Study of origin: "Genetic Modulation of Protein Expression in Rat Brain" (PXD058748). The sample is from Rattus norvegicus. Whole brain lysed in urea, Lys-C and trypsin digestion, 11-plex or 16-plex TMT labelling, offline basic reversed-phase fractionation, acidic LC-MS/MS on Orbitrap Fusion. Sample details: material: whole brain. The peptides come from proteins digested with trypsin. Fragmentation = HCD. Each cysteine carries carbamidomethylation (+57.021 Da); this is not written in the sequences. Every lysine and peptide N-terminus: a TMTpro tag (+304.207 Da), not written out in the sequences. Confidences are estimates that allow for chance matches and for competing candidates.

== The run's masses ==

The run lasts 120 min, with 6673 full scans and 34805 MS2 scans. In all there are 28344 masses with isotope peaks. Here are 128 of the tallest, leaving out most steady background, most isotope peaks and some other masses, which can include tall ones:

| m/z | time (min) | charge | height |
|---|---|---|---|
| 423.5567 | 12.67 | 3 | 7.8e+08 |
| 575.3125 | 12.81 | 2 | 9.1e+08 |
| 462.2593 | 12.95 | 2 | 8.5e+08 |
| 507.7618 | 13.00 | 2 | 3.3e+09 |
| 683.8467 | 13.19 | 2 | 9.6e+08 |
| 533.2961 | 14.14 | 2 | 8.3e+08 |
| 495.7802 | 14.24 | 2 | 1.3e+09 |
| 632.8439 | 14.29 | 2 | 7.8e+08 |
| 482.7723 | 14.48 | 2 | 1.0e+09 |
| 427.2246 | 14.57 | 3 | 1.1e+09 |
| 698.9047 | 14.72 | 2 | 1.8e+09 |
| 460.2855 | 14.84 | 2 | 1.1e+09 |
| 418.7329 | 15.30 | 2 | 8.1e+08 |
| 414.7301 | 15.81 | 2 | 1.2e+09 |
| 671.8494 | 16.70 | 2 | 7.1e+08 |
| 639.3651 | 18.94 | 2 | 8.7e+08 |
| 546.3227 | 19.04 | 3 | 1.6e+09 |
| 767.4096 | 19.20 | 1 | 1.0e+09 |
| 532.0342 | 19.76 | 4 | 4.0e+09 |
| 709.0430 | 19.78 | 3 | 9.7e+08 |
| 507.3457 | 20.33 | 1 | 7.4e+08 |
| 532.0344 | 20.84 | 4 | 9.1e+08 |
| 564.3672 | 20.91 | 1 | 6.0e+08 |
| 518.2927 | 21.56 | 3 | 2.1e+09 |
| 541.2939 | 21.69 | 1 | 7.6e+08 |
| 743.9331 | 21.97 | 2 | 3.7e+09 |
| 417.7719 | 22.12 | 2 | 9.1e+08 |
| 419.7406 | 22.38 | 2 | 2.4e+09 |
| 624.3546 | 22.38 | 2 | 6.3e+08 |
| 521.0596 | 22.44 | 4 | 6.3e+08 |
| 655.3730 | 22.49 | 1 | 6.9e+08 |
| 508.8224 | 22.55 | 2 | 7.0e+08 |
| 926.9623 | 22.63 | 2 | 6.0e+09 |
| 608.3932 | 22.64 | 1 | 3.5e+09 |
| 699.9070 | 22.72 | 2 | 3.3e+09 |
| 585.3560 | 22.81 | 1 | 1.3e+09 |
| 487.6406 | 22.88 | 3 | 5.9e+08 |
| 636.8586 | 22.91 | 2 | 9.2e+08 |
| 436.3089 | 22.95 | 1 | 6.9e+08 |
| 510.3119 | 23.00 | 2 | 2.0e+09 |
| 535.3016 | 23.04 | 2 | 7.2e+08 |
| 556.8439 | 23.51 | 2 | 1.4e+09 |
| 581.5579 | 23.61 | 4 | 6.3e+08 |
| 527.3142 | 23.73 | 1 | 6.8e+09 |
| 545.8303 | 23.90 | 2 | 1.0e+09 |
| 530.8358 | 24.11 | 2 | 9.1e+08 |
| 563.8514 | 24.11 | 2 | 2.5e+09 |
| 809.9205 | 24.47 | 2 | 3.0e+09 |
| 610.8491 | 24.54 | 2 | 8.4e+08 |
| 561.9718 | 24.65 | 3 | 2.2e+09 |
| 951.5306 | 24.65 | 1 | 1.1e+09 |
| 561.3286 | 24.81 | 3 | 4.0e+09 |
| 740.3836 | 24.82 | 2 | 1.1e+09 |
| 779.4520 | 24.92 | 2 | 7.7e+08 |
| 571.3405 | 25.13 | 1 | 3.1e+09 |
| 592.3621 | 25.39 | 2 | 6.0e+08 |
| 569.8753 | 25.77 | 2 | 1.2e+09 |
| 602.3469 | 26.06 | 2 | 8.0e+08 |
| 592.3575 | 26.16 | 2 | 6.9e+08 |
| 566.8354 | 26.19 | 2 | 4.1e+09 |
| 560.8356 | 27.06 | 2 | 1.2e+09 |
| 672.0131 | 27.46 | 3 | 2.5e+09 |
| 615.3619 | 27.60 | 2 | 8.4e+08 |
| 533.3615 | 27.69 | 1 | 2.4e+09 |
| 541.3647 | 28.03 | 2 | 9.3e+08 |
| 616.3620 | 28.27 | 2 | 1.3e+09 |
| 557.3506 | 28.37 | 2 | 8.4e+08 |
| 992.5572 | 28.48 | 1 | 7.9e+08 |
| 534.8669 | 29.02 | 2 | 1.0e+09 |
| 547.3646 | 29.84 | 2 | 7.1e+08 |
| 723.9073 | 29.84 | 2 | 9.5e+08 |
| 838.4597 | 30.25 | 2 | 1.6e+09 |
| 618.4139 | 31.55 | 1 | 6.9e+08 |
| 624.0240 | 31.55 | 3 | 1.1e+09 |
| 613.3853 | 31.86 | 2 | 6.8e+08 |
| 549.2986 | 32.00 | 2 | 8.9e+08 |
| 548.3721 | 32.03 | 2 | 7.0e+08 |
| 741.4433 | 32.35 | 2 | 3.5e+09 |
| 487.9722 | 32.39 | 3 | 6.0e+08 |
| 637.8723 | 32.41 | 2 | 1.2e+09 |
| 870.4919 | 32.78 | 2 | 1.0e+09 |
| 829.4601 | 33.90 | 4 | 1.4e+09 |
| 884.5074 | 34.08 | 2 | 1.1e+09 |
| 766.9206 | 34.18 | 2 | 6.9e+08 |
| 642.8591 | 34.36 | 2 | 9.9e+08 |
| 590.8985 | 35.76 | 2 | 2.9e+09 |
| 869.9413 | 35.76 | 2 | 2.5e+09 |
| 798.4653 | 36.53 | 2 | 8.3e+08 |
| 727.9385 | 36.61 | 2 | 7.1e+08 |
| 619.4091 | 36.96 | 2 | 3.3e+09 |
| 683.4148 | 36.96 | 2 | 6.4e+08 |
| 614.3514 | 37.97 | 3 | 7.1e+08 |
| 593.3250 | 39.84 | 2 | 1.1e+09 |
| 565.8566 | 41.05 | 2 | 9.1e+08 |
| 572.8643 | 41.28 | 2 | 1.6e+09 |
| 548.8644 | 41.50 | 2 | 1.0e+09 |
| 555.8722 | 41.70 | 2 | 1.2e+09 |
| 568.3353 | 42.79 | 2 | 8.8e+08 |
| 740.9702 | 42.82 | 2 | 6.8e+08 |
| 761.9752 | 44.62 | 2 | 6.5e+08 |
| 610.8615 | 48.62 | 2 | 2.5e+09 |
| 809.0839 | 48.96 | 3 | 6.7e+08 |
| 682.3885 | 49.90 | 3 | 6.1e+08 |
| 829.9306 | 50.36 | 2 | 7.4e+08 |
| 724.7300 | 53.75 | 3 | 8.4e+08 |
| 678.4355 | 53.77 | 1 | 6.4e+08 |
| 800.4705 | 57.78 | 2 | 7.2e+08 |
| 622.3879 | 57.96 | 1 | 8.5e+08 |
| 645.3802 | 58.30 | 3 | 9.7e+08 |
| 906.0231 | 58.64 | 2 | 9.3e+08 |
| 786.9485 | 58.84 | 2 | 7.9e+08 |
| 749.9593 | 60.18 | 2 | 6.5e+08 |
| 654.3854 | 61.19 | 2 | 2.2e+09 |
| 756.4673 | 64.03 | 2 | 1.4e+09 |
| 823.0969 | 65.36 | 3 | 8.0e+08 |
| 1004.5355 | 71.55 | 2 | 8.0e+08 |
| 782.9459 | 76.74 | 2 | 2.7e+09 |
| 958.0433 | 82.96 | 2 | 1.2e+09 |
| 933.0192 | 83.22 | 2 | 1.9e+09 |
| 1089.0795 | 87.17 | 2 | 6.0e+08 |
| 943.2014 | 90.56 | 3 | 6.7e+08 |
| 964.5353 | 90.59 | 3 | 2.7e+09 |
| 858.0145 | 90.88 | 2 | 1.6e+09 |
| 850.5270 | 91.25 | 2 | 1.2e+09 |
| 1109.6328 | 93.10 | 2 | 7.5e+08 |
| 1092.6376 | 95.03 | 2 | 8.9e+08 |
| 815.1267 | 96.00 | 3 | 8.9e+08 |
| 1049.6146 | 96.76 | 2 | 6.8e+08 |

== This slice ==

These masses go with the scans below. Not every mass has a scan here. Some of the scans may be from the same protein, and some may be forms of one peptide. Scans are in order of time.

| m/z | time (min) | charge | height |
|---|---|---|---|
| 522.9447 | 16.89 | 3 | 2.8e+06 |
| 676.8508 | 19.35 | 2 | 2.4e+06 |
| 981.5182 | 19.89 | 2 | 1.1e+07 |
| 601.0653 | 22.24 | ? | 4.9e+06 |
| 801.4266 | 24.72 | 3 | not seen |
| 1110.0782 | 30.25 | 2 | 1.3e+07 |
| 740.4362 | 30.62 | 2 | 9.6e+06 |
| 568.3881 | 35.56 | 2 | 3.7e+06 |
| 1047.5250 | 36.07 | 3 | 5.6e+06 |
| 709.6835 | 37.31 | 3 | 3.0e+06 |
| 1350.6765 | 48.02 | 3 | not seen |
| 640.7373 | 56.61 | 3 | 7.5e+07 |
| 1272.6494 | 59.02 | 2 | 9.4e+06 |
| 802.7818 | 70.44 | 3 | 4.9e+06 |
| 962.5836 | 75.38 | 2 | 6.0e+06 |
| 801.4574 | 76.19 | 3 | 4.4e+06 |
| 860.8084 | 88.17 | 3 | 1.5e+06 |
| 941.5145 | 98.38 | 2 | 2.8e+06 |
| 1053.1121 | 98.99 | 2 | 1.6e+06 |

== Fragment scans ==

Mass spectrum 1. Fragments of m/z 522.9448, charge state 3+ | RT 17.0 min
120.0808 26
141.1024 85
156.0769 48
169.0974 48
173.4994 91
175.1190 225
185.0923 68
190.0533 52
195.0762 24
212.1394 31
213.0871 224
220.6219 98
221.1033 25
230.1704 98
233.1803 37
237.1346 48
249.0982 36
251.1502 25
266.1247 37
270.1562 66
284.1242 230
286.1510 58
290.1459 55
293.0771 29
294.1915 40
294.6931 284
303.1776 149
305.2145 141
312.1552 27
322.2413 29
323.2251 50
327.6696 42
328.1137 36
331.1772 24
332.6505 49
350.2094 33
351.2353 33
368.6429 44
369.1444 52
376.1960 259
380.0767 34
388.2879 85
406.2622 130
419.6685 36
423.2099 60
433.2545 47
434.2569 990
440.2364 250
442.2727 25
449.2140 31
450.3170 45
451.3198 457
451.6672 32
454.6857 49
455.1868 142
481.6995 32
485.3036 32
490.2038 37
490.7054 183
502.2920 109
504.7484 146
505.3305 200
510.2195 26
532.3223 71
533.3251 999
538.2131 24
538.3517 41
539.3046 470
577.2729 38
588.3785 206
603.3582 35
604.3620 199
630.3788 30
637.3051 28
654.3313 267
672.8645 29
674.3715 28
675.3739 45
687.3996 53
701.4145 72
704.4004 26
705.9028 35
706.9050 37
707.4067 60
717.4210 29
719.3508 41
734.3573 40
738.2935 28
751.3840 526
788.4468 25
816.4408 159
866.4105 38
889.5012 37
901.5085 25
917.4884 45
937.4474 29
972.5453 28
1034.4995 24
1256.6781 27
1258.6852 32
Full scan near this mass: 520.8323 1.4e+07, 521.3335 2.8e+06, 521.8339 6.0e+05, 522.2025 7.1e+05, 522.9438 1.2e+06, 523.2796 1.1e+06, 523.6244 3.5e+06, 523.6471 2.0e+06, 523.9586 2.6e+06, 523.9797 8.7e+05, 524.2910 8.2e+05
Peaks accounted for:
175.12 → y1
303.18 → y2
440.24 → y3
220.62 → y3²⁺
539.30 → y4
270.16 → y4²⁺
654.33 → y5
327.67 → y5²⁺
751.38 → y6
376.20 → y6²⁺
866.41 → y7
937.45 → y8
1034.50 → y9
434.26 → b1
533.33 → b2
630.38 → b3
701.41 → b4
816.44 → b5
286.15 → y2-NH3
423.21 → y3-NH3
637.31 → y5-NH3
734.36 → y6-NH3
406.26 → a1
505.33 → a2
788.45 → a5
141.10 → PA-CO internal
169.10 → PA internal
185.09 → DP-CO internal
213.09 → DP internal
237.13 → VH internal
266.12 → HQ internal
284.12 → PAD internal
312.16 → PDV internal
328.11 → DPD internal
449.21 → PDVH internal
577.27 → PDVHQ internal
305.21 → cleaved tag
Peptide call: EVPADPDVHQR
Confidence: 99%
Protein: KN motif and ankyrin repeat domain-containing protein 2 (Kank2, D3ZD05)

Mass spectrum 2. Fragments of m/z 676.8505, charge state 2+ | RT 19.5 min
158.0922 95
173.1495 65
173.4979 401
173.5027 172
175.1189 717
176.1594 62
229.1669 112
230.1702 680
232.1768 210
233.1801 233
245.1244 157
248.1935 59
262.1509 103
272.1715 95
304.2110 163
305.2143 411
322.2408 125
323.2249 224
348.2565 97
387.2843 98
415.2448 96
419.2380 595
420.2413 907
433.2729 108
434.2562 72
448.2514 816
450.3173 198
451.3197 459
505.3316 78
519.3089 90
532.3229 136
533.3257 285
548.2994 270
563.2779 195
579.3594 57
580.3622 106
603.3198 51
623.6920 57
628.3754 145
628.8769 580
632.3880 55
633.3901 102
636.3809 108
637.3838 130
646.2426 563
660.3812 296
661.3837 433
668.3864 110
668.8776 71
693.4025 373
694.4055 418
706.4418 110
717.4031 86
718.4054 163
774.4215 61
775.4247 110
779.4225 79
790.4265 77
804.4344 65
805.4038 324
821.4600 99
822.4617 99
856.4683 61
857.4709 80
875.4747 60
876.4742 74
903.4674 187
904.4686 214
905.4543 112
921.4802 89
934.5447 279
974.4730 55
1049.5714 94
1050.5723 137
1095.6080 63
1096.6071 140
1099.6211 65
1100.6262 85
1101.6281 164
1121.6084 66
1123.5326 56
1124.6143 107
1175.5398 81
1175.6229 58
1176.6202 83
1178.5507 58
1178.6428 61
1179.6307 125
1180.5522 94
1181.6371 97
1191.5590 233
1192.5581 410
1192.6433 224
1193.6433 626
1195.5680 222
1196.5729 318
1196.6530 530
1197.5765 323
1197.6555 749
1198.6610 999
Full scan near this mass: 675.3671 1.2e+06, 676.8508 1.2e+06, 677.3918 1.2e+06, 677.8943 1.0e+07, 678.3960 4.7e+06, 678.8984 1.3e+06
Peaks accounted for:
175.12 → y1
262.15 → y2
448.25 → y4
563.28 → y5
805.40 → y7
433.27 → b1
548.30 → b2
661.38 → b3
790.43 → b4
905.45 → b5
158.09 → y1-NH3
245.12 → y2-NH3
974.47 → b6-H2O
633.39 → a3
305.21 → cleaved tag
Peptide call: QDIEDSVSR
Confidence: 99%
Protein: RNA helicase aquarius (Aqr, A6HP79)

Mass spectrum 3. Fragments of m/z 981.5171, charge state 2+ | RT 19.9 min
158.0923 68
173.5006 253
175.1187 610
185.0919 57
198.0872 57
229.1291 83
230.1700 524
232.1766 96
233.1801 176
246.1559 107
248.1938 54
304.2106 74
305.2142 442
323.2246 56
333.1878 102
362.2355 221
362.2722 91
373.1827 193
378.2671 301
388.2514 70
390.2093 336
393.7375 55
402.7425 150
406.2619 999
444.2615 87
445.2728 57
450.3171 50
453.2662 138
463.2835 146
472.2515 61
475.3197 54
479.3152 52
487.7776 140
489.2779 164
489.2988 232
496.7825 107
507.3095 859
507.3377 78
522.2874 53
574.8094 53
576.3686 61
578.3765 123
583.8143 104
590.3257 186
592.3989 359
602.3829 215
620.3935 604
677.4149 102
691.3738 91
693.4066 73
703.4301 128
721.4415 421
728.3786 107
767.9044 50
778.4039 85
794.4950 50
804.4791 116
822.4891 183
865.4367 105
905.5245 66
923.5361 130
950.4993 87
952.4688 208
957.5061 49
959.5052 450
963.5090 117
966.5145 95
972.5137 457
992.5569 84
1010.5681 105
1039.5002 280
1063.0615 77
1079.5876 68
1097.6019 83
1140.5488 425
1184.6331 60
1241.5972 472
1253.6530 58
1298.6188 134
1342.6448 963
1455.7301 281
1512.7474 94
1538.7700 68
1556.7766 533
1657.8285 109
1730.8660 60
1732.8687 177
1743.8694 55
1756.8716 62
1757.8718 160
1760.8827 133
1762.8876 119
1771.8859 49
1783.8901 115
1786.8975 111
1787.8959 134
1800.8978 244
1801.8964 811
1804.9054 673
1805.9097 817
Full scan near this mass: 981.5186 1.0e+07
Peaks accounted for:
175.12 → y1
246.16 → y2
333.19 → y3
390.21 → y4
489.28 → y5
590.33 → y6
691.37 → y7
778.40 → y8
865.44 → y9
952.47 → y10
1039.50 → y11
1140.55 → y12
1241.60 → y13
1342.64 → y14
1455.73 → y15
1556.78 → y16
406.26 → b1
507.31 → b2
620.39 → b3
721.44 → b4
822.49 → b5
923.54 → b6
1010.57 → b7
1097.60 → b8
1184.63 → b9
158.09 → y1-NH3
229.13 → y2-NH3
373.18 → y4-NH3
472.25 → y5-NH3
1538.77 → y16-H2O
489.30 → b2-H2O
602.38 → b3-H2O
703.43 → b4-H2O
804.48 → b5-H2O
905.52 → b6-H2O
992.56 → b7-H2O
1079.59 → b8-H2O
1253.65 → b10-H2O
378.27 → a1
479.32 → a2
592.40 → a3
794.50 → a5
972.51 → precursor-H2O²⁺
305.21 → cleaved tag
Peptide call: TTITTTSSSSTTVGSAR
Confidence: 99%
Protein: Myeloid-associated differentiation marker (Myadm, Q6VBQ5)

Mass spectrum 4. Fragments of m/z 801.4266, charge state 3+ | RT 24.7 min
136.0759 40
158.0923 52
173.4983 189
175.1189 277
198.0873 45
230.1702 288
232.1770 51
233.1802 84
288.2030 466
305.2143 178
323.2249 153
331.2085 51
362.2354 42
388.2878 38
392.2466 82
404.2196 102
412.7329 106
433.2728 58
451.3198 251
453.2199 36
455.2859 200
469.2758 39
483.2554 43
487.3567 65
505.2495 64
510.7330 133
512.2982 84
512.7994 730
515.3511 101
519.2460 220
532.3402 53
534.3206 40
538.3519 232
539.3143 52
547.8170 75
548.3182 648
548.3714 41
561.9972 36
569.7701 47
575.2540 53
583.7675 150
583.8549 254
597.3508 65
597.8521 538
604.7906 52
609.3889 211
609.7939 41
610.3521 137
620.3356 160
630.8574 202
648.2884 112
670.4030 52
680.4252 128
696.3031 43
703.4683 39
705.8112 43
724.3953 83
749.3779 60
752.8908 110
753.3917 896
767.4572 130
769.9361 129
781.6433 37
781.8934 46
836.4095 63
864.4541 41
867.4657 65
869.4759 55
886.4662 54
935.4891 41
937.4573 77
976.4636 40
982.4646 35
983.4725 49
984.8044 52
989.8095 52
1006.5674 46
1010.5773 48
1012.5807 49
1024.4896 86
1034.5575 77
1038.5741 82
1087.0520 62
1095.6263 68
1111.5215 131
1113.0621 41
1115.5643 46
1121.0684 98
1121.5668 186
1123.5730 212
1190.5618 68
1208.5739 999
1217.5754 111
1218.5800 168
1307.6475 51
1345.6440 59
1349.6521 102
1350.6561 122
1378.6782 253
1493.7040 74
Peaks accounted for:
175.12 → y1
620.34 → y6
749.38 → y7
836.41 → y8
937.46 → y9
1024.49 → y10
1111.52 → y11
1208.57 → y12
604.79 → y12²⁺
1307.65 → y13
1378.68 → y14
1493.70 → y15
362.24 → b1
455.29 → b3²⁺
512.80 → b4²⁺
1095.63 → b5
548.32 → b5²⁺
597.85 → b6²⁺
935.49 → b13²⁺
158.09 → y1-NH3
1190.56 → y12-H2O
539.31 → b5-H2O²⁺
305.21 → cleaved tag
Peptide call: GKDDAVPSSTSESSALSR
Confidence: 99%
Protein: MCF.2 cell line derived transforming sequence-like (Mcf2l, A0A8I5ZZZ7)

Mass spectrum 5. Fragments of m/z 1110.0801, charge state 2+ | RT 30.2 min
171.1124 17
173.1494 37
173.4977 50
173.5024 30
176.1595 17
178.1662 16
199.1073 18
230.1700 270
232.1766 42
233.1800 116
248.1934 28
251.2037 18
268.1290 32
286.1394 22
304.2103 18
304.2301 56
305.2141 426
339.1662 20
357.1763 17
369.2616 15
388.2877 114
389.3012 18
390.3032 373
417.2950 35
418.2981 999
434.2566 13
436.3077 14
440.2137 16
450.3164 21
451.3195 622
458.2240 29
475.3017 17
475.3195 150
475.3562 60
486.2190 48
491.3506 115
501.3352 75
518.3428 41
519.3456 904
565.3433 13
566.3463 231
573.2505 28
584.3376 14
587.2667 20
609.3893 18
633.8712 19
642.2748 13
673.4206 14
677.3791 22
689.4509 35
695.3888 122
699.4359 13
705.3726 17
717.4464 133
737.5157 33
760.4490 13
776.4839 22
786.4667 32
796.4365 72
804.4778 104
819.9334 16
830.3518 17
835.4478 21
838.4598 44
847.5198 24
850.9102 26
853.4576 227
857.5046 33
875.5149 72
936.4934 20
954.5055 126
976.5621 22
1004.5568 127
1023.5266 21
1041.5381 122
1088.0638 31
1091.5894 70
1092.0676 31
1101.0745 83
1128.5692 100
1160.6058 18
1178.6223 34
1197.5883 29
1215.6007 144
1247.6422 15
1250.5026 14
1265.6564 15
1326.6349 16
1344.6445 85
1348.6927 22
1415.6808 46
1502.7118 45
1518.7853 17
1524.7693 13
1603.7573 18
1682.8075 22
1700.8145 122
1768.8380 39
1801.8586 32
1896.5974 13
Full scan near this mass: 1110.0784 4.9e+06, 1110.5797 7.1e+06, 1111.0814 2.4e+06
Peaks accounted for:
451.32 → y1
566.35 → y2
695.39 → y3
796.44 → y4
853.46 → y5
954.51 → y6
1041.54 → y7
1128.57 → y8
1215.60 → y9
1344.64 → y10
1415.68 → y11
1502.71 → y12
1603.76 → y13
1700.81 → y14
850.91 → y14²⁺
1801.86 → y15
418.30 → b1
519.35 → b2
717.45 → b4
804.48 → b5
875.51 → b6
1004.56 → b7
1091.59 → b8
1178.62 → b9
1265.66 → b10
1524.77 → b13
1768.84 → b15
677.38 → y3-H2O
835.45 → y5-H2O
936.49 → y6-H2O
1023.53 → y7-H2O
1197.59 → y9-H2O
1326.63 → y10-H2O
1682.81 → y14-H2O
501.34 → b2-H2O
699.44 → b4-H2O
786.47 → b5-H2O
857.50 → b6-H2O
1160.61 → b9-H2O
1247.64 → b10-H2O
1348.69 → b11-H2O
390.30 → a1
491.35 → a2
689.45 → a4
776.48 → a5
847.52 → a6
976.56 → a7
1101.07 → precursor-H2O²⁺
171.11 → TP-CO internal
199.11 → TP internal
268.13 → PTS-H2O internal
286.14 → PTS internal
357.18 → PTSA internal
486.22 → PTSAE internal
573.25 → PTSAES internal
305.21 → cleaved tag
Peptide call: LTPTSAESSSTGTEDK
Confidence: 99%
Protein: Sequestosome-1 (Sqstm1, O08623)

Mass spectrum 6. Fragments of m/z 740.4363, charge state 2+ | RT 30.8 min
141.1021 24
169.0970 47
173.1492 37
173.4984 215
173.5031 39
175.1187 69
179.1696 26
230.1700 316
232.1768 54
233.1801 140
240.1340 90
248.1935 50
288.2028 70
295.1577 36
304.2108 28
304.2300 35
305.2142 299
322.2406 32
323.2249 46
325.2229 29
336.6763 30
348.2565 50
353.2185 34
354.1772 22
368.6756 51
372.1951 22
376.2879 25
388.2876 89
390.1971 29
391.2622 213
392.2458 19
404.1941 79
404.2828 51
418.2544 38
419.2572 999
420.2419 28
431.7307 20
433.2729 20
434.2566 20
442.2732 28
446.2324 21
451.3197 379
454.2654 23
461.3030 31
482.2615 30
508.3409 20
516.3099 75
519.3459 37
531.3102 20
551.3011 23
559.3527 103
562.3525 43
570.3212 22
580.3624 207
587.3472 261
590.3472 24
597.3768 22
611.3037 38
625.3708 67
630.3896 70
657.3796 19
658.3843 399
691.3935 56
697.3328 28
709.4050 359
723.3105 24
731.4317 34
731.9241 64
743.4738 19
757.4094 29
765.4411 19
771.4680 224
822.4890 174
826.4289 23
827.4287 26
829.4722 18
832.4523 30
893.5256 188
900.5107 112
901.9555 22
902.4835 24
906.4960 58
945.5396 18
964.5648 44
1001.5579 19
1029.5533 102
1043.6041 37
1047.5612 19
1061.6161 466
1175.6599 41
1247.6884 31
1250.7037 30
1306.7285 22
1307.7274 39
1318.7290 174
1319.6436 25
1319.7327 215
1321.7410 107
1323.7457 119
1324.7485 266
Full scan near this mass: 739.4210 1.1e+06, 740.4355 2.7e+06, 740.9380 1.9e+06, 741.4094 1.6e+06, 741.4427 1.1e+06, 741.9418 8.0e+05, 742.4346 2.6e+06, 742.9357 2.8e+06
Peaks accounted for:
451.32 → y1
580.36 → y2
709.41 → y3
822.49 → y4
893.53 → y5
964.56 → y6
1061.62 → y7
531.31 → y7²⁺
419.26 → b1
516.31 → b2
587.35 → b3
658.38 → b4
771.47 → b5
900.51 → b6
1029.55 → b7
562.35 → y2-H2O
691.39 → y3-H2O
1043.60 → y7-H2O
570.32 → b3-NH3
391.26 → a1
559.35 → a3
630.39 → a4
743.47 → a5
1001.56 → a7
731.43 → precursor-H2O²⁺
731.92 → precursor-NH3²⁺
141.10 → PA-CO internal
169.10 → PA internal
240.13 → PAA internal
353.22 → PAAI internal
482.26 → PAAIE internal
611.30 → PAAIEE internal
305.21 → cleaved tag
Peptide call: NPAAIEEK
Confidence: 99%
Protein: Cadherin 10 (Cdh10, F1LR98)

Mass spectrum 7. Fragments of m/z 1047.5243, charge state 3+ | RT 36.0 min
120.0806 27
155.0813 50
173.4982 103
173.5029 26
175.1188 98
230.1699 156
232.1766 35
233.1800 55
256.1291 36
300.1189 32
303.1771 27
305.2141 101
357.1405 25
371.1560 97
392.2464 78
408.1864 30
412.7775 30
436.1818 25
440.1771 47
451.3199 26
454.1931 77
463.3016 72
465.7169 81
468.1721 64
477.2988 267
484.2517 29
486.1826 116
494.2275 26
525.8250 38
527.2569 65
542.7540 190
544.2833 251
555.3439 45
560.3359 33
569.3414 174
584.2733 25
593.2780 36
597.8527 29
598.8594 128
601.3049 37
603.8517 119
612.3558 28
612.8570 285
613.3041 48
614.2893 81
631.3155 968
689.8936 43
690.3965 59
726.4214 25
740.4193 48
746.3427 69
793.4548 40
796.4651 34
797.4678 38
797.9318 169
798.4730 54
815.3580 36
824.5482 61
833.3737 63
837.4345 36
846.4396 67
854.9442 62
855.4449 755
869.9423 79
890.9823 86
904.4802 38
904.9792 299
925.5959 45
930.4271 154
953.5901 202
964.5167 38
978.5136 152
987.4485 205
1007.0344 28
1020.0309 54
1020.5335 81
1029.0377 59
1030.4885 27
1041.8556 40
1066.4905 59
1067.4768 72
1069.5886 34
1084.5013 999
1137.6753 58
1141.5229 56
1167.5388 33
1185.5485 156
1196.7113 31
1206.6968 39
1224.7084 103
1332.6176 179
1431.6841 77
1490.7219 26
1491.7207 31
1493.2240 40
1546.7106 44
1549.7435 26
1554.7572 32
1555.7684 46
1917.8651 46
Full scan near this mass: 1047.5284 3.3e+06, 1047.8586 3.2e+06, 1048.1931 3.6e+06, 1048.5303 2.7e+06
Peaks accounted for:
175.12 → y1
303.18 → y2
544.28 → y5
631.32 → y6
746.34 → y7
833.37 → y8
930.43 → y9
465.72 → y9²⁺
987.45 → y10
494.23 → y10²⁺
1084.50 → y11
542.75 → y11²⁺
1185.55 → y12
593.28 → y12²⁺
1332.62 → y13
1431.68 → y14
1546.71 → y15
392.25 → b1
824.55 → b2
412.78 → b2²⁺
953.59 → b3
477.30 → b3²⁺
525.83 → b4²⁺
1137.68 → b5
569.34 → b5²⁺
1224.71 → b6
612.86 → b6²⁺
689.89 → b8²⁺
740.42 → b9²⁺
797.93 → b10²⁺
855.44 → b11²⁺
904.98 → b12²⁺
978.51 → b13²⁺
1029.04 → b14²⁺
527.26 → y5-NH3
613.30 → y6-H2O
614.29 → y6-NH3
815.36 → y8-H2O
408.19 → y8-H2O²⁺
1066.49 → y11-H2O
1067.48 → y11-NH3
1167.54 → y12-H2O
584.27 → y12-H2O²⁺
560.34 → b5-H2O²⁺
1206.70 → b6-H2O
603.85 → b6-H2O²⁺
846.44 → b11-H2O²⁺
1020.03 → b14-H2O²⁺
925.60 → a3
1196.71 → a6
1041.86 → precursor-NH3³⁺
155.08 → PG internal
256.13 → PGT internal
300.12 → PSD internal
357.14 → GPSD internal
371.16 → PGTD internal
454.19 → PGPSD internal
486.18 → PGTDD internal
120.08 → imm(F)
305.21 → cleaved tag
690.40 → b8²⁺ isotope
1020.53 → b14-H2O²⁺ isotope
Peptide call: SKEPSSPGTDDVFTPGPSDSPGSQR
Confidence: 99%
Protein: Sodium/hydrogen exchanger 1 (Slc9a1, P26431)

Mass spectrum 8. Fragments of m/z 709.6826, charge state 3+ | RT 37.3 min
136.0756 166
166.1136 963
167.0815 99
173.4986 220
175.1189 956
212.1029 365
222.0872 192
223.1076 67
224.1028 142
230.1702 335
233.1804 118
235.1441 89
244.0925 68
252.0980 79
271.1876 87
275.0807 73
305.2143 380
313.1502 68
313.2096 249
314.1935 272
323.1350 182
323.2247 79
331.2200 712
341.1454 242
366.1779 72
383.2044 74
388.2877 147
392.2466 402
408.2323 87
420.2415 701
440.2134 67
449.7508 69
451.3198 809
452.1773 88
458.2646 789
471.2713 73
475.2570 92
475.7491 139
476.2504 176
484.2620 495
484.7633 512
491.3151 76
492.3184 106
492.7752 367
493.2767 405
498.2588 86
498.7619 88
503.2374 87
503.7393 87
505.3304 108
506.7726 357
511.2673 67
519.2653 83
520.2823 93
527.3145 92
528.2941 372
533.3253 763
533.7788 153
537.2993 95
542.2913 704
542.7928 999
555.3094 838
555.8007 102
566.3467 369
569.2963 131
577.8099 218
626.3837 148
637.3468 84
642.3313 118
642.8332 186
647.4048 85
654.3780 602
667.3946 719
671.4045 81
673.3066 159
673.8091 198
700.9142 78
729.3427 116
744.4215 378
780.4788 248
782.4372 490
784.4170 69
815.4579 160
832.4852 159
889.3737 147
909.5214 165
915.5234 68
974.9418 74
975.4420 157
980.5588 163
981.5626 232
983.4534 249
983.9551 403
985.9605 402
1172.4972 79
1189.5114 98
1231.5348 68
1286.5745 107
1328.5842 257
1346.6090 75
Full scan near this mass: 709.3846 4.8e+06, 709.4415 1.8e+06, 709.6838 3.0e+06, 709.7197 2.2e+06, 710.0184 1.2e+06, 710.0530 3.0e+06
Peaks accounted for:
175.12 → y1
331.22 → y2
166.11 → y2²⁺
503.24 → y7²⁺
673.31 → y10²⁺
392.25 → b1
555.31 → b2
654.38 → b3
782.44 → b4
313.21 → y2-H2O
314.19 → y2-NH3
729.34 → y5-NH3
889.37 → y6-NH3
1231.53 → y9-NH3
1328.58 → y10-NH3
537.30 → b2-H2O
527.31 → a2
626.38 → a3
323.14 → PNE-H2O internal
341.15 → PNE internal
440.21 → PNEV internal
136.08 → imm(Y)
305.21 → cleaved tag
503.74 → y7²⁺ isotope
673.81 → y10²⁺ isotope
Peptide call: SYVQPNEVCNWDRR
Confidence: 99%
Protein: Myeloid-associated differentiation marker (Myadm, Q6VBQ5)

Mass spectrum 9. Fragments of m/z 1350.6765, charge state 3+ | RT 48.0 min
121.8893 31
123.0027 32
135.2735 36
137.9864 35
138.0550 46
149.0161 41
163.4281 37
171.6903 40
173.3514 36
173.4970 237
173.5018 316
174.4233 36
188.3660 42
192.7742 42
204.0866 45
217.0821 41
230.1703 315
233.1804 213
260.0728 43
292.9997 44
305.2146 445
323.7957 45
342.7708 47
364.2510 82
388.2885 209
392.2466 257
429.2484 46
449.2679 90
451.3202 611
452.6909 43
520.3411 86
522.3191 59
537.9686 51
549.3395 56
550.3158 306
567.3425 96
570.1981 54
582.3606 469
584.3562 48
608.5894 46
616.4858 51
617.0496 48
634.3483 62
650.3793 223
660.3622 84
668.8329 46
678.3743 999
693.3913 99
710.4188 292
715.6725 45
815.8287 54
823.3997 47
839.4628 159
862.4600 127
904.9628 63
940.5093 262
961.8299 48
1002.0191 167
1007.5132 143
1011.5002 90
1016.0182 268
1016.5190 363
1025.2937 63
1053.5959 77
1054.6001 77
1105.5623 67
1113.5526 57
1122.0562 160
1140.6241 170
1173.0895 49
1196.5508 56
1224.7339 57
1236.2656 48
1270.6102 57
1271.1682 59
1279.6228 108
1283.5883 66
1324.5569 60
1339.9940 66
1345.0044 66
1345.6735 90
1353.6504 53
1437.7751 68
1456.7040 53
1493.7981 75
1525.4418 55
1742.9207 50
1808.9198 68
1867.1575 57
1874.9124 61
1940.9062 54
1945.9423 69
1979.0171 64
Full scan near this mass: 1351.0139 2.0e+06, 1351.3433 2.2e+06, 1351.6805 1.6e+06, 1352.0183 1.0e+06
Peaks accounted for:
451.32 → y1
582.36 → y2
710.42 → y3
839.46 → y4
940.51 → y5
1053.60 → y6
1140.62 → y7
1493.80 → y11
392.25 → b1
449.27 → b2
550.32 → b3
678.37 → b4
862.46 → b6
1196.55 → b9
1283.59 → b10
1016.02 → b14²⁺
1122.06 → b16²⁺
693.39 → y3-NH3
660.36 → b4-H2O
1007.51 → b14-NH3²⁺
1113.55 → b16-NH3²⁺
1270.61 → b20-NH3²⁺
364.25 → a1
522.32 → a3
650.38 → a4
1345.00 → precursor-NH3³⁺
217.08 → SE internal
520.34 → SK internal
305.21 → cleaved tag
1016.52 → b14²⁺ isotope
1054.60 → y6 isotope
Peptide call: SGTQPSSCSSEVSKPDGAGEGPAQSLTEQMK
Confidence: 99%
Protein: Sequestosome-1 (Sqstm1, O08623)

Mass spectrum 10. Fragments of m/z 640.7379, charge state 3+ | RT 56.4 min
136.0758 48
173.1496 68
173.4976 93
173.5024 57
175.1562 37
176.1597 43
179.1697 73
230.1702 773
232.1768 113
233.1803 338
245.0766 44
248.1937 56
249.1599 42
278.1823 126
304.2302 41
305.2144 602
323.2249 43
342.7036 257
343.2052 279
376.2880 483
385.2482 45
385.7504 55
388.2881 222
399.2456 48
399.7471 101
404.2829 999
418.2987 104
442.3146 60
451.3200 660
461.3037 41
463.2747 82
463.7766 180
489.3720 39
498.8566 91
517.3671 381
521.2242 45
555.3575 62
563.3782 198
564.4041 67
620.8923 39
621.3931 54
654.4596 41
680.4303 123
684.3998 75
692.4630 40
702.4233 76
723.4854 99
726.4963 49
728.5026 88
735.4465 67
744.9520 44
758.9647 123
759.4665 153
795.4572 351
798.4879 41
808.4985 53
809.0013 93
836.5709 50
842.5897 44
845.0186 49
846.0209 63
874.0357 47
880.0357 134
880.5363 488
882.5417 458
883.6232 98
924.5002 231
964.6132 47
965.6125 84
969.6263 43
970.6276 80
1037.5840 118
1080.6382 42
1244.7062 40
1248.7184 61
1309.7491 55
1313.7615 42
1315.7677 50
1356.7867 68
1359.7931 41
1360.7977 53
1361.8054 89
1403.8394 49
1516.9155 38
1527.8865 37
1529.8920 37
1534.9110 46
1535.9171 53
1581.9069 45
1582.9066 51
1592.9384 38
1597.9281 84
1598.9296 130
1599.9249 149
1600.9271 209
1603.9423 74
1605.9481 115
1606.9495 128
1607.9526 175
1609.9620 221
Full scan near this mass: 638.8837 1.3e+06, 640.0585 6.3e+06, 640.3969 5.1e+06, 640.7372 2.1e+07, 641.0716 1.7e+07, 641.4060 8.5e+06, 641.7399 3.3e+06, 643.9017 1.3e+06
Peaks accounted for:
451.32 → y1
883.62 → y2
442.31 → y2²⁺
498.86 → y3²⁺
563.38 → y4²⁺
620.89 → y5²⁺
680.43 → b3
795.46 → b4
924.50 → b5
1037.58 → b6
735.45 → b7²⁺
136.08 → imm(Y)
305.21 → cleaved tag
621.39 → y5²⁺ isotope
Peptide call: YLVDEIKK
Confidence: 95%
Protein: Glutamate decarboxylase-like 1 (Gadl1, A0ABK0LMH7)

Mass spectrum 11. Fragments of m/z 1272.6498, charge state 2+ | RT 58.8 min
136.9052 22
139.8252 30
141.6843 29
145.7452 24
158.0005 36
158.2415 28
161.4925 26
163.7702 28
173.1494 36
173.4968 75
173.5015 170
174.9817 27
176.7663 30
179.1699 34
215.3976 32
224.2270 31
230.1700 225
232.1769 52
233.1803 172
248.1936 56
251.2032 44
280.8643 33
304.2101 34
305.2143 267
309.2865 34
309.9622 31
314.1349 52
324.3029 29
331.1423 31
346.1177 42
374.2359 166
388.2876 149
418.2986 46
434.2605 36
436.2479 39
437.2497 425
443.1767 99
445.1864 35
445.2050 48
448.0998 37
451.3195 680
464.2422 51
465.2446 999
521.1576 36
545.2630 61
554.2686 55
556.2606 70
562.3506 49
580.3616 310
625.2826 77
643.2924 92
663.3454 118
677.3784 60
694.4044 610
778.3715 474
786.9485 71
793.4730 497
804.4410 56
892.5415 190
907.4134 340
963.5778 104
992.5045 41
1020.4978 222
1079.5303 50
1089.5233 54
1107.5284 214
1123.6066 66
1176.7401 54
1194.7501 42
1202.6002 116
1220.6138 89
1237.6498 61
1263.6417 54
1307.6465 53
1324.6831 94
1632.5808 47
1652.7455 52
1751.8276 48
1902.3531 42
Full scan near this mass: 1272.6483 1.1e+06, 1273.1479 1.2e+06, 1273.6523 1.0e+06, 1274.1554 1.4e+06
Peaks accounted for:
451.32 → y1
580.36 → y2
694.40 → y3
793.47 → y4
892.54 → y5
963.58 → y6
1123.61 → y7
1237.65 → y8
1324.68 → y9
465.24 → b1
663.35 → b3
778.37 → b4
907.41 → b5
1020.50 → b6
1107.53 → b7
1220.61 → b8
1307.65 → b9
1652.75 → b12
1751.83 → b13
562.35 → y2-H2O
677.38 → y3-NH3
1089.52 → b7-H2O
1202.60 → b8-H2O
437.25 → a1
992.50 → a6
1079.53 → a7
1263.64 → precursor-H2O²⁺
314.13 → PTD internal
331.14 → CAV internal
346.12 → NCA internal
443.18 → PTDE internal
445.19 → NCAV internal
556.26 → PTDEL internal
643.29 → PTDELS internal
305.21 → cleaved tag
Peptide call: CPTDELSLSNCAVVNEK
Confidence: 99%
Protein: Vesicle-fusing ATPase (Nsf, Q9QUL6)

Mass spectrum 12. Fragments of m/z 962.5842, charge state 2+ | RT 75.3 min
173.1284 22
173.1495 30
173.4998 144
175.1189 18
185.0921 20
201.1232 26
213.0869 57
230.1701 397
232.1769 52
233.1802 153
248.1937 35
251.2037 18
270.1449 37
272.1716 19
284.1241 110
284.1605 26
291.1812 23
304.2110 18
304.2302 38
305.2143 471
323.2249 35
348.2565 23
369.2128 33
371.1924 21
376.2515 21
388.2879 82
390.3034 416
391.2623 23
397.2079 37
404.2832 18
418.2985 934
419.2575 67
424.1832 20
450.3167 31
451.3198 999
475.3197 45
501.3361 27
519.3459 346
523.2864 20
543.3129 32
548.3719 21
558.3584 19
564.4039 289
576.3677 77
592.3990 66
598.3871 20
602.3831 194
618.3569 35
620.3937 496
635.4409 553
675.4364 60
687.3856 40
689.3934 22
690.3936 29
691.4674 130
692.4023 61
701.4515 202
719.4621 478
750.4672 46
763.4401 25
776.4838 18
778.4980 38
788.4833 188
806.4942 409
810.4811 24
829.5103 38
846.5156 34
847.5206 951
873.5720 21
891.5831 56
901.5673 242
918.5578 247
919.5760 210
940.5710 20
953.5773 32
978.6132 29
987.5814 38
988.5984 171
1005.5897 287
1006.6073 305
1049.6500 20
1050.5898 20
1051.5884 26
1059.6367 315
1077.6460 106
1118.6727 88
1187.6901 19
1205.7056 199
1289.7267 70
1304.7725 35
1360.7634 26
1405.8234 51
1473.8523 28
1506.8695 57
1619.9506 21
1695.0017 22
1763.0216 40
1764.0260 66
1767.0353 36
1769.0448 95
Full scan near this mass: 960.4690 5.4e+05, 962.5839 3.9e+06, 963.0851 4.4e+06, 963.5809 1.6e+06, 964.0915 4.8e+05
Peaks accounted for:
451.32 → y1
564.40 → y2
635.44 → y3
750.47 → y4
847.52 → y5
918.56 → y6
1005.59 → y7
1118.67 → y8
1205.71 → y9
1304.77 → y10
1405.82 → y11
1506.87 → y12
418.30 → b1
519.35 → b2
620.39 → b3
719.46 → b4
806.49 → b5
919.58 → b6
1006.61 → b7
1077.65 → b8
1289.73 → b10
1360.76 → b11
1473.85 → b12
829.51 → y5-H2O
987.58 → y7-H2O
1187.69 → y9-H2O
501.34 → b2-H2O
602.38 → b3-H2O
701.45 → b4-H2O
788.48 → b5-H2O
901.57 → b6-H2O
988.60 → b7-H2O
1059.64 → b8-H2O
390.30 → a1
592.40 → a3
691.47 → a4
778.50 → a5
891.58 → a6
978.61 → a7
1049.65 → a8
953.58 → precursor-H2O²⁺
173.13 → TV-CO internal
185.09 → PD-CO internal
201.12 → TV internal
213.09 → PD internal
284.12 → APD internal
369.21 → LSAP internal
397.21 → PDAL internal
305.21 → cleaved tag
Peptide call: ITTVSLSAPDALK
Confidence: 99%
Protein: Sortilin-related receptor (Sorl1, P0DSP1)

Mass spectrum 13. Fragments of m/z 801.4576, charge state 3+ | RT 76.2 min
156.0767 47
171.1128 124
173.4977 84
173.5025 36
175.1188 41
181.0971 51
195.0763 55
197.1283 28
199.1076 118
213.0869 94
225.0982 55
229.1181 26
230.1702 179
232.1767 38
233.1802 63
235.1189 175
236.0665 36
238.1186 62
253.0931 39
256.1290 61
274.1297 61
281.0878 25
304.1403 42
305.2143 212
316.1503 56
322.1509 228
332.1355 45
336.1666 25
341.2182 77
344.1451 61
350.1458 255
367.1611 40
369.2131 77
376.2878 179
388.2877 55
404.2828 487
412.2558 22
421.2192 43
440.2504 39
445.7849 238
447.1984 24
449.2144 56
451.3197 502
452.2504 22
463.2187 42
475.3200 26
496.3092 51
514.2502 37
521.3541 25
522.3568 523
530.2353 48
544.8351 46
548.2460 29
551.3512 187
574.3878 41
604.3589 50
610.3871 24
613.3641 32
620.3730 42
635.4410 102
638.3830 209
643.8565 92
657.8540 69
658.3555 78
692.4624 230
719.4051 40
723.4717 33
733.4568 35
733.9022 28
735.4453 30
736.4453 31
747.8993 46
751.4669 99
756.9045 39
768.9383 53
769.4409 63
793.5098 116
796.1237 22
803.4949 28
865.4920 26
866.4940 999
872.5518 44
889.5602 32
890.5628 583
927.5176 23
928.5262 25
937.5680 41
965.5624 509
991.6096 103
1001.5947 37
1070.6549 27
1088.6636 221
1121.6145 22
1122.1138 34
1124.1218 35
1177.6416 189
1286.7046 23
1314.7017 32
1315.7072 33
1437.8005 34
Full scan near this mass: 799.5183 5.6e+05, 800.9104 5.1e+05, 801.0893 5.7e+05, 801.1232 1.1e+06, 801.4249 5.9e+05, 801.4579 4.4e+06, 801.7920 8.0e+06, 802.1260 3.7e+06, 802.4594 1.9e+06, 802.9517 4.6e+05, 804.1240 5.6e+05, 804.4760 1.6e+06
Peaks accounted for:
451.32 → y1
522.36 → y2
635.44 → y3
692.46 → y4
793.51 → y5
890.56 → y6
445.78 → y6²⁺
991.61 → y7
496.31 → y7²⁺
1088.66 → y8
544.84 → y8²⁺
613.36 → y9²⁺
1437.80 → y11
719.41 → y11²⁺
768.94 → y12²⁺
404.28 → b1
551.35 → b2
638.38 → b3
751.47 → b4
866.49 → b5
965.56 → b6
1177.64 → b8
1314.70 → b9
657.85 → b9²⁺
756.90 → b11²⁺
872.55 → y6-H2O
1070.65 → y8-H2O
604.36 → y9-H2O²⁺
620.37 → b3-H2O
733.46 → b4-H2O
747.90 → b11-H2O²⁺
376.29 → a1
610.39 → a3
723.47 → a4
937.57 → a6
1286.70 → a9
171.11 → GL internal
181.10 → PT-H2O internal
197.13 → VP internal
199.11 → PT internal
213.09 → PD internal
225.10 → DH-CO internal
229.12 → LD internal
235.12 → HP internal
238.12 → PTG-H2O internal
253.09 → DH internal
256.13 → PTG internal
316.15 → SLD internal
336.17 → HPT internal
350.15 → PDH internal
369.21 → PTGL internal
440.25 → PTGLA internal
447.20 → PDHP internal
449.21 → VPDH internal
463.22 → FSLD internal
548.25 → PDHPT internal
305.21 → cleaved tag
658.36 → b9²⁺ isotope
769.44 → y12²⁺ isotope
1315.71 → b9 isotope
Peptide call: VFSLDVPDHPTPTGLAK
Confidence: 99%
Protein: RCG59981 (Elfn2, A6HSL8)

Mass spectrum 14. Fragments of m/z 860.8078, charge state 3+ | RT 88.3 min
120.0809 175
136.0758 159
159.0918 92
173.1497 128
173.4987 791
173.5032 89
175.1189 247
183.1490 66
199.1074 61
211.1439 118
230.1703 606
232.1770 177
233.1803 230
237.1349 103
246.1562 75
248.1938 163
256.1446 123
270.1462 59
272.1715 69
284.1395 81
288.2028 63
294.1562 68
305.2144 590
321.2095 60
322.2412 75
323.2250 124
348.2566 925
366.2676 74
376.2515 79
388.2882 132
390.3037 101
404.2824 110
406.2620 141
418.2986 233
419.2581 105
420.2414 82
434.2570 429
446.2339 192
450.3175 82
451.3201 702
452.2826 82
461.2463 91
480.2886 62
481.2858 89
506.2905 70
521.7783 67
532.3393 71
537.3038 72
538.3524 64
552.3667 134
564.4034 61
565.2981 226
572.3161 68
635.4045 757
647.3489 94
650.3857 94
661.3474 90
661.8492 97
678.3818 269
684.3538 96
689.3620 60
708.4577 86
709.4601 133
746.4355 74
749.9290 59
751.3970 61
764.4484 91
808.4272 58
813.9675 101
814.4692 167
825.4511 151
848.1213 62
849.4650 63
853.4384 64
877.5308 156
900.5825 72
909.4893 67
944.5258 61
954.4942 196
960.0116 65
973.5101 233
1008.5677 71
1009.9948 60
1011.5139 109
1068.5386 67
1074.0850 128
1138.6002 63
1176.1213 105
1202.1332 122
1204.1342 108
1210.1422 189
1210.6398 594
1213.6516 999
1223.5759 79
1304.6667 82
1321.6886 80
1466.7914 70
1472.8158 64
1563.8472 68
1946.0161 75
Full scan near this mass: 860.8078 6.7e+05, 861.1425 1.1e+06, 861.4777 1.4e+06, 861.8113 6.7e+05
Peaks accounted for:
451.32 → y1
538.35 → y2
635.40 → y3
764.45 → y4
877.53 → y5
813.97 → y12²⁺
1008.57 → y15²⁺
1074.09 → y16²⁺
434.26 → b1
565.30 → b2
678.38 → b3
825.45 → b4
954.49 → b5
1011.51 → b6
1068.54 → b7
1321.69 → b9
661.35 → b9²⁺
1946.02 → b14
973.51 → b14²⁺
746.44 → y4-H2O
480.29 → y6-NH3²⁺
1304.67 → b9-NH3
406.26 → a1
537.30 → a2
650.39 → a3
120.08 → imm(F)
159.09 → imm(W)
305.21 → cleaved tag
661.85 → b9²⁺ isotope
814.47 → y12²⁺ isotope
Peptide call: EMLFEGGPRPWVLEPSK
Confidence: 99%
Protein: Nuclear pore membrane glycoprotein 210 (Nup210, P11654)

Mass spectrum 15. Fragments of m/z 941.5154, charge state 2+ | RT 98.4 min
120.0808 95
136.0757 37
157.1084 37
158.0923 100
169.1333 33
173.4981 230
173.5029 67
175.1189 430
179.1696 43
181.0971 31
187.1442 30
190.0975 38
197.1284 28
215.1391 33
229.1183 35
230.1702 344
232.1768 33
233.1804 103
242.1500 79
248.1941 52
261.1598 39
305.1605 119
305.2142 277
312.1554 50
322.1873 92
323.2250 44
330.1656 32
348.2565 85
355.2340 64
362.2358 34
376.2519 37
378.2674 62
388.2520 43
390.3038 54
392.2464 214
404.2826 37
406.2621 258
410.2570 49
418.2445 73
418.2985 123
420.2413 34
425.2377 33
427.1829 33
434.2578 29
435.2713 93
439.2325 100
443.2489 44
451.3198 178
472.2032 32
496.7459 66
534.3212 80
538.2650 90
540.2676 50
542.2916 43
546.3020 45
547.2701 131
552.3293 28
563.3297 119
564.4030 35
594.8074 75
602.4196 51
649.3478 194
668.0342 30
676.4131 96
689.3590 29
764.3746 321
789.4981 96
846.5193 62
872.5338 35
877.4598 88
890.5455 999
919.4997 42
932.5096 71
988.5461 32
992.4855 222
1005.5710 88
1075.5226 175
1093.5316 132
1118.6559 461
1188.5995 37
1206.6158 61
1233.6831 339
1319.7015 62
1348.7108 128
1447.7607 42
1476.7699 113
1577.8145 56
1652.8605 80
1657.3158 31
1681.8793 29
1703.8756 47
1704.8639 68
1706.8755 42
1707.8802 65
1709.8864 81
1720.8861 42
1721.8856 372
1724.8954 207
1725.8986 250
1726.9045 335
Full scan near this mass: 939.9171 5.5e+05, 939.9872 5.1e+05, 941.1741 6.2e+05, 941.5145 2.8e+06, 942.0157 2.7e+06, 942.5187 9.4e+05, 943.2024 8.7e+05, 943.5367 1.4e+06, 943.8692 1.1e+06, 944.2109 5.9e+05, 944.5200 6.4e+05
Peaks accounted for:
175.12 → y1
322.19 → y2
435.27 → y3
563.33 → y4
676.41 → y5
789.50 → y6
890.55 → y7
1005.57 → y8
1118.66 → y9
1233.68 → y10
1348.71 → y11
1476.77 → y12
406.26 → b1
534.32 → b2
649.35 → b3
764.37 → b4
877.46 → b5
992.49 → b6
1093.53 → b7
1206.62 → b8
1319.70 → b9
1447.76 → b10
157.11 → y1-H2O
158.09 → y1-NH3
305.16 → y2-NH3
418.24 → y3-NH3
546.30 → y4-NH3
872.53 → y7-H2O
988.55 → y8-NH3
1075.52 → b7-H2O
1188.60 → b8-H2O
378.27 → a1
932.51 → precursor-H2O²⁺
187.14 → TI-CO internal
197.13 → TI-H2O internal
215.14 → TI internal
229.12 → DI internal
242.15 → LQ internal
261.16 → LF internal
312.16 → IDT-H2O internal
330.17 → IDT internal
355.23 → ILQ internal
443.25 → IDTI internal
472.20 → QDDI internal
120.08 → imm(F)
305.21 → cleaved tag
Peptide call: TQDDIDTILQLFR
Confidence: 99%
Protein: KN motif and ankyrin repeat domain-containing protein 2 (Kank2, D3ZD05)

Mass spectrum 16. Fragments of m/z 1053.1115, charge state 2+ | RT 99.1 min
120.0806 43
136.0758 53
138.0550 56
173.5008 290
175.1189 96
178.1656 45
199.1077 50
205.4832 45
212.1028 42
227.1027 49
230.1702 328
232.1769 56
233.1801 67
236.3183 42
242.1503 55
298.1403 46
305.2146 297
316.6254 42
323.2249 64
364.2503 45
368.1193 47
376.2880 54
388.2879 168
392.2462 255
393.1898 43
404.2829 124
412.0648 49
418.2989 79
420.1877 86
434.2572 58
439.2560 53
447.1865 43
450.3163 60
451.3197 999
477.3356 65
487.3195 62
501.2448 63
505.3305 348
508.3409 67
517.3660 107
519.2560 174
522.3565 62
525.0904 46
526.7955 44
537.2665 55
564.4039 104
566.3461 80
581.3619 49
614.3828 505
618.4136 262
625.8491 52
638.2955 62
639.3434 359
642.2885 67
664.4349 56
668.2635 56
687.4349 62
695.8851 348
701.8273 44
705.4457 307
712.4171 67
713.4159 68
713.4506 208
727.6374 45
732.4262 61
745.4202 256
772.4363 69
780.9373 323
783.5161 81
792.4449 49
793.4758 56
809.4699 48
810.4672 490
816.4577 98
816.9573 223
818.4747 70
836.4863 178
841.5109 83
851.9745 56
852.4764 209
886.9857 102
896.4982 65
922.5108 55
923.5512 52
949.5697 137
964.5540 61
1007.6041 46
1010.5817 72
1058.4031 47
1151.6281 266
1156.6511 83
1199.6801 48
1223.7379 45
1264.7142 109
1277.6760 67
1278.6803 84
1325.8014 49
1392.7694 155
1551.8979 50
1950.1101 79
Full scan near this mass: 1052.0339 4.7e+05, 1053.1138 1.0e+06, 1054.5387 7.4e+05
Peaks accounted for:
451.32 → y1
614.38 → y2
713.45 → y3
841.51 → y4
1156.65 → y7
392.25 → b1
505.33 → b2
618.41 → b3
705.45 → b4
836.49 → b5
949.57 → b6
1151.63 → b8
1264.71 → b9
1392.77 → b10
526.80 → y6-NH3²⁺
487.32 → b2-H2O
687.43 → b4-H2O
818.47 → b5-H2O
364.25 → a1
477.34 → a2
136.08 → imm(Y)
305.21 → cleaved tag
Peptide call: SLLSMLSDLQVYK
Confidence: 99%
Protein: a variant or close relative of Cullin-4B (Cul4b, A6JMK5)
Probably co-isolated: RNEFLSPELVAAASAVADSLPFDK, charge 3, m/z 1052.58; its peaks: y2 566.35, y3 713.42, y4 810.47, y5 923.55, b5 964.55, y6 1010.58, b8 1277.68

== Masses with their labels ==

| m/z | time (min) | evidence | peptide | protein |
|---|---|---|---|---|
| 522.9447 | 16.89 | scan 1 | EVPADPDVHQR | Kank2 |
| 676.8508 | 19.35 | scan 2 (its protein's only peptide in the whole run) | QDIEDSVSR | Aqr (rests on one peptide) |
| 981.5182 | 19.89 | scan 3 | TTITTTSSSSTTVGSAR | Myadm |
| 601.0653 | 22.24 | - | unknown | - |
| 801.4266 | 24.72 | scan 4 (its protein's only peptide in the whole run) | GKDDAVPSSTSESSALSR | Mcf2l (rests on one peptide) |
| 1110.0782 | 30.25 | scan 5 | LTPTSAESSSTGTEDK | Sqstm1 |
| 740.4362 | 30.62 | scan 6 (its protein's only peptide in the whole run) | NPAAIEEK | Cdh10 (rests on one peptide) |
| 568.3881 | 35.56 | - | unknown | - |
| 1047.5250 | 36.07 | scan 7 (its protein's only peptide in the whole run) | SKEPSSPGTDDVFTPGPSDSPGSQR | Slc9a1 (rests on one peptide) |
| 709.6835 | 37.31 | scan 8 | SYVQPNEVCNWDRR | Myadm |
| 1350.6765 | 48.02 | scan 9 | SGTQPSSCSSEVSKPDGAGEGPAQSLTEQMK | Sqstm1 |
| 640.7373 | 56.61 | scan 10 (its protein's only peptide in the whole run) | YLVDEIKK | Gadl1 (rests on one peptide) |
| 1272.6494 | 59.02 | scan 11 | CPTDELSLSNCAVVNEK | Nsf |
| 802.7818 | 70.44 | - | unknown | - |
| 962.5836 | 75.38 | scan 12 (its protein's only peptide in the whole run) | ITTVSLSAPDALK | Sorl1 (rests on one peptide) |
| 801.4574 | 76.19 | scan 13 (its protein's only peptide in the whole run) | VFSLDVPDHPTPTGLAK | Elfn2 (rests on one peptide) |
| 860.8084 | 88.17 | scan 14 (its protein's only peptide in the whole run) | EMLFEGGPRPWVLEPSK | Nup210 (rests on one peptide) |
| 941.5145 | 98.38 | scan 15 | TQDDIDTILQLFR | Kank2 |
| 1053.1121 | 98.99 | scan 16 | SLLSMLSDLQVYK | a variant or close relative of Cul4b |

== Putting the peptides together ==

- Scans 1 and 15: 2 peptides of KN motif and ankyrin repeat domain-containing protein 2 (Kank2, D3ZD05). These scans cover residues 484-494 and 711-723 of its 847 residues.
- Scans 3 and 8: 2 peptides of Myeloid-associated differentiation marker (Myadm, Q6VBQ5). These scans cover residues 8-24 and 276-289 of its 318 residues.
- Scans 5 and 9: 2 peptides of Sequestosome-1 (Sqstm1, O08623). These scans cover residues 265-311 of its 439 residues.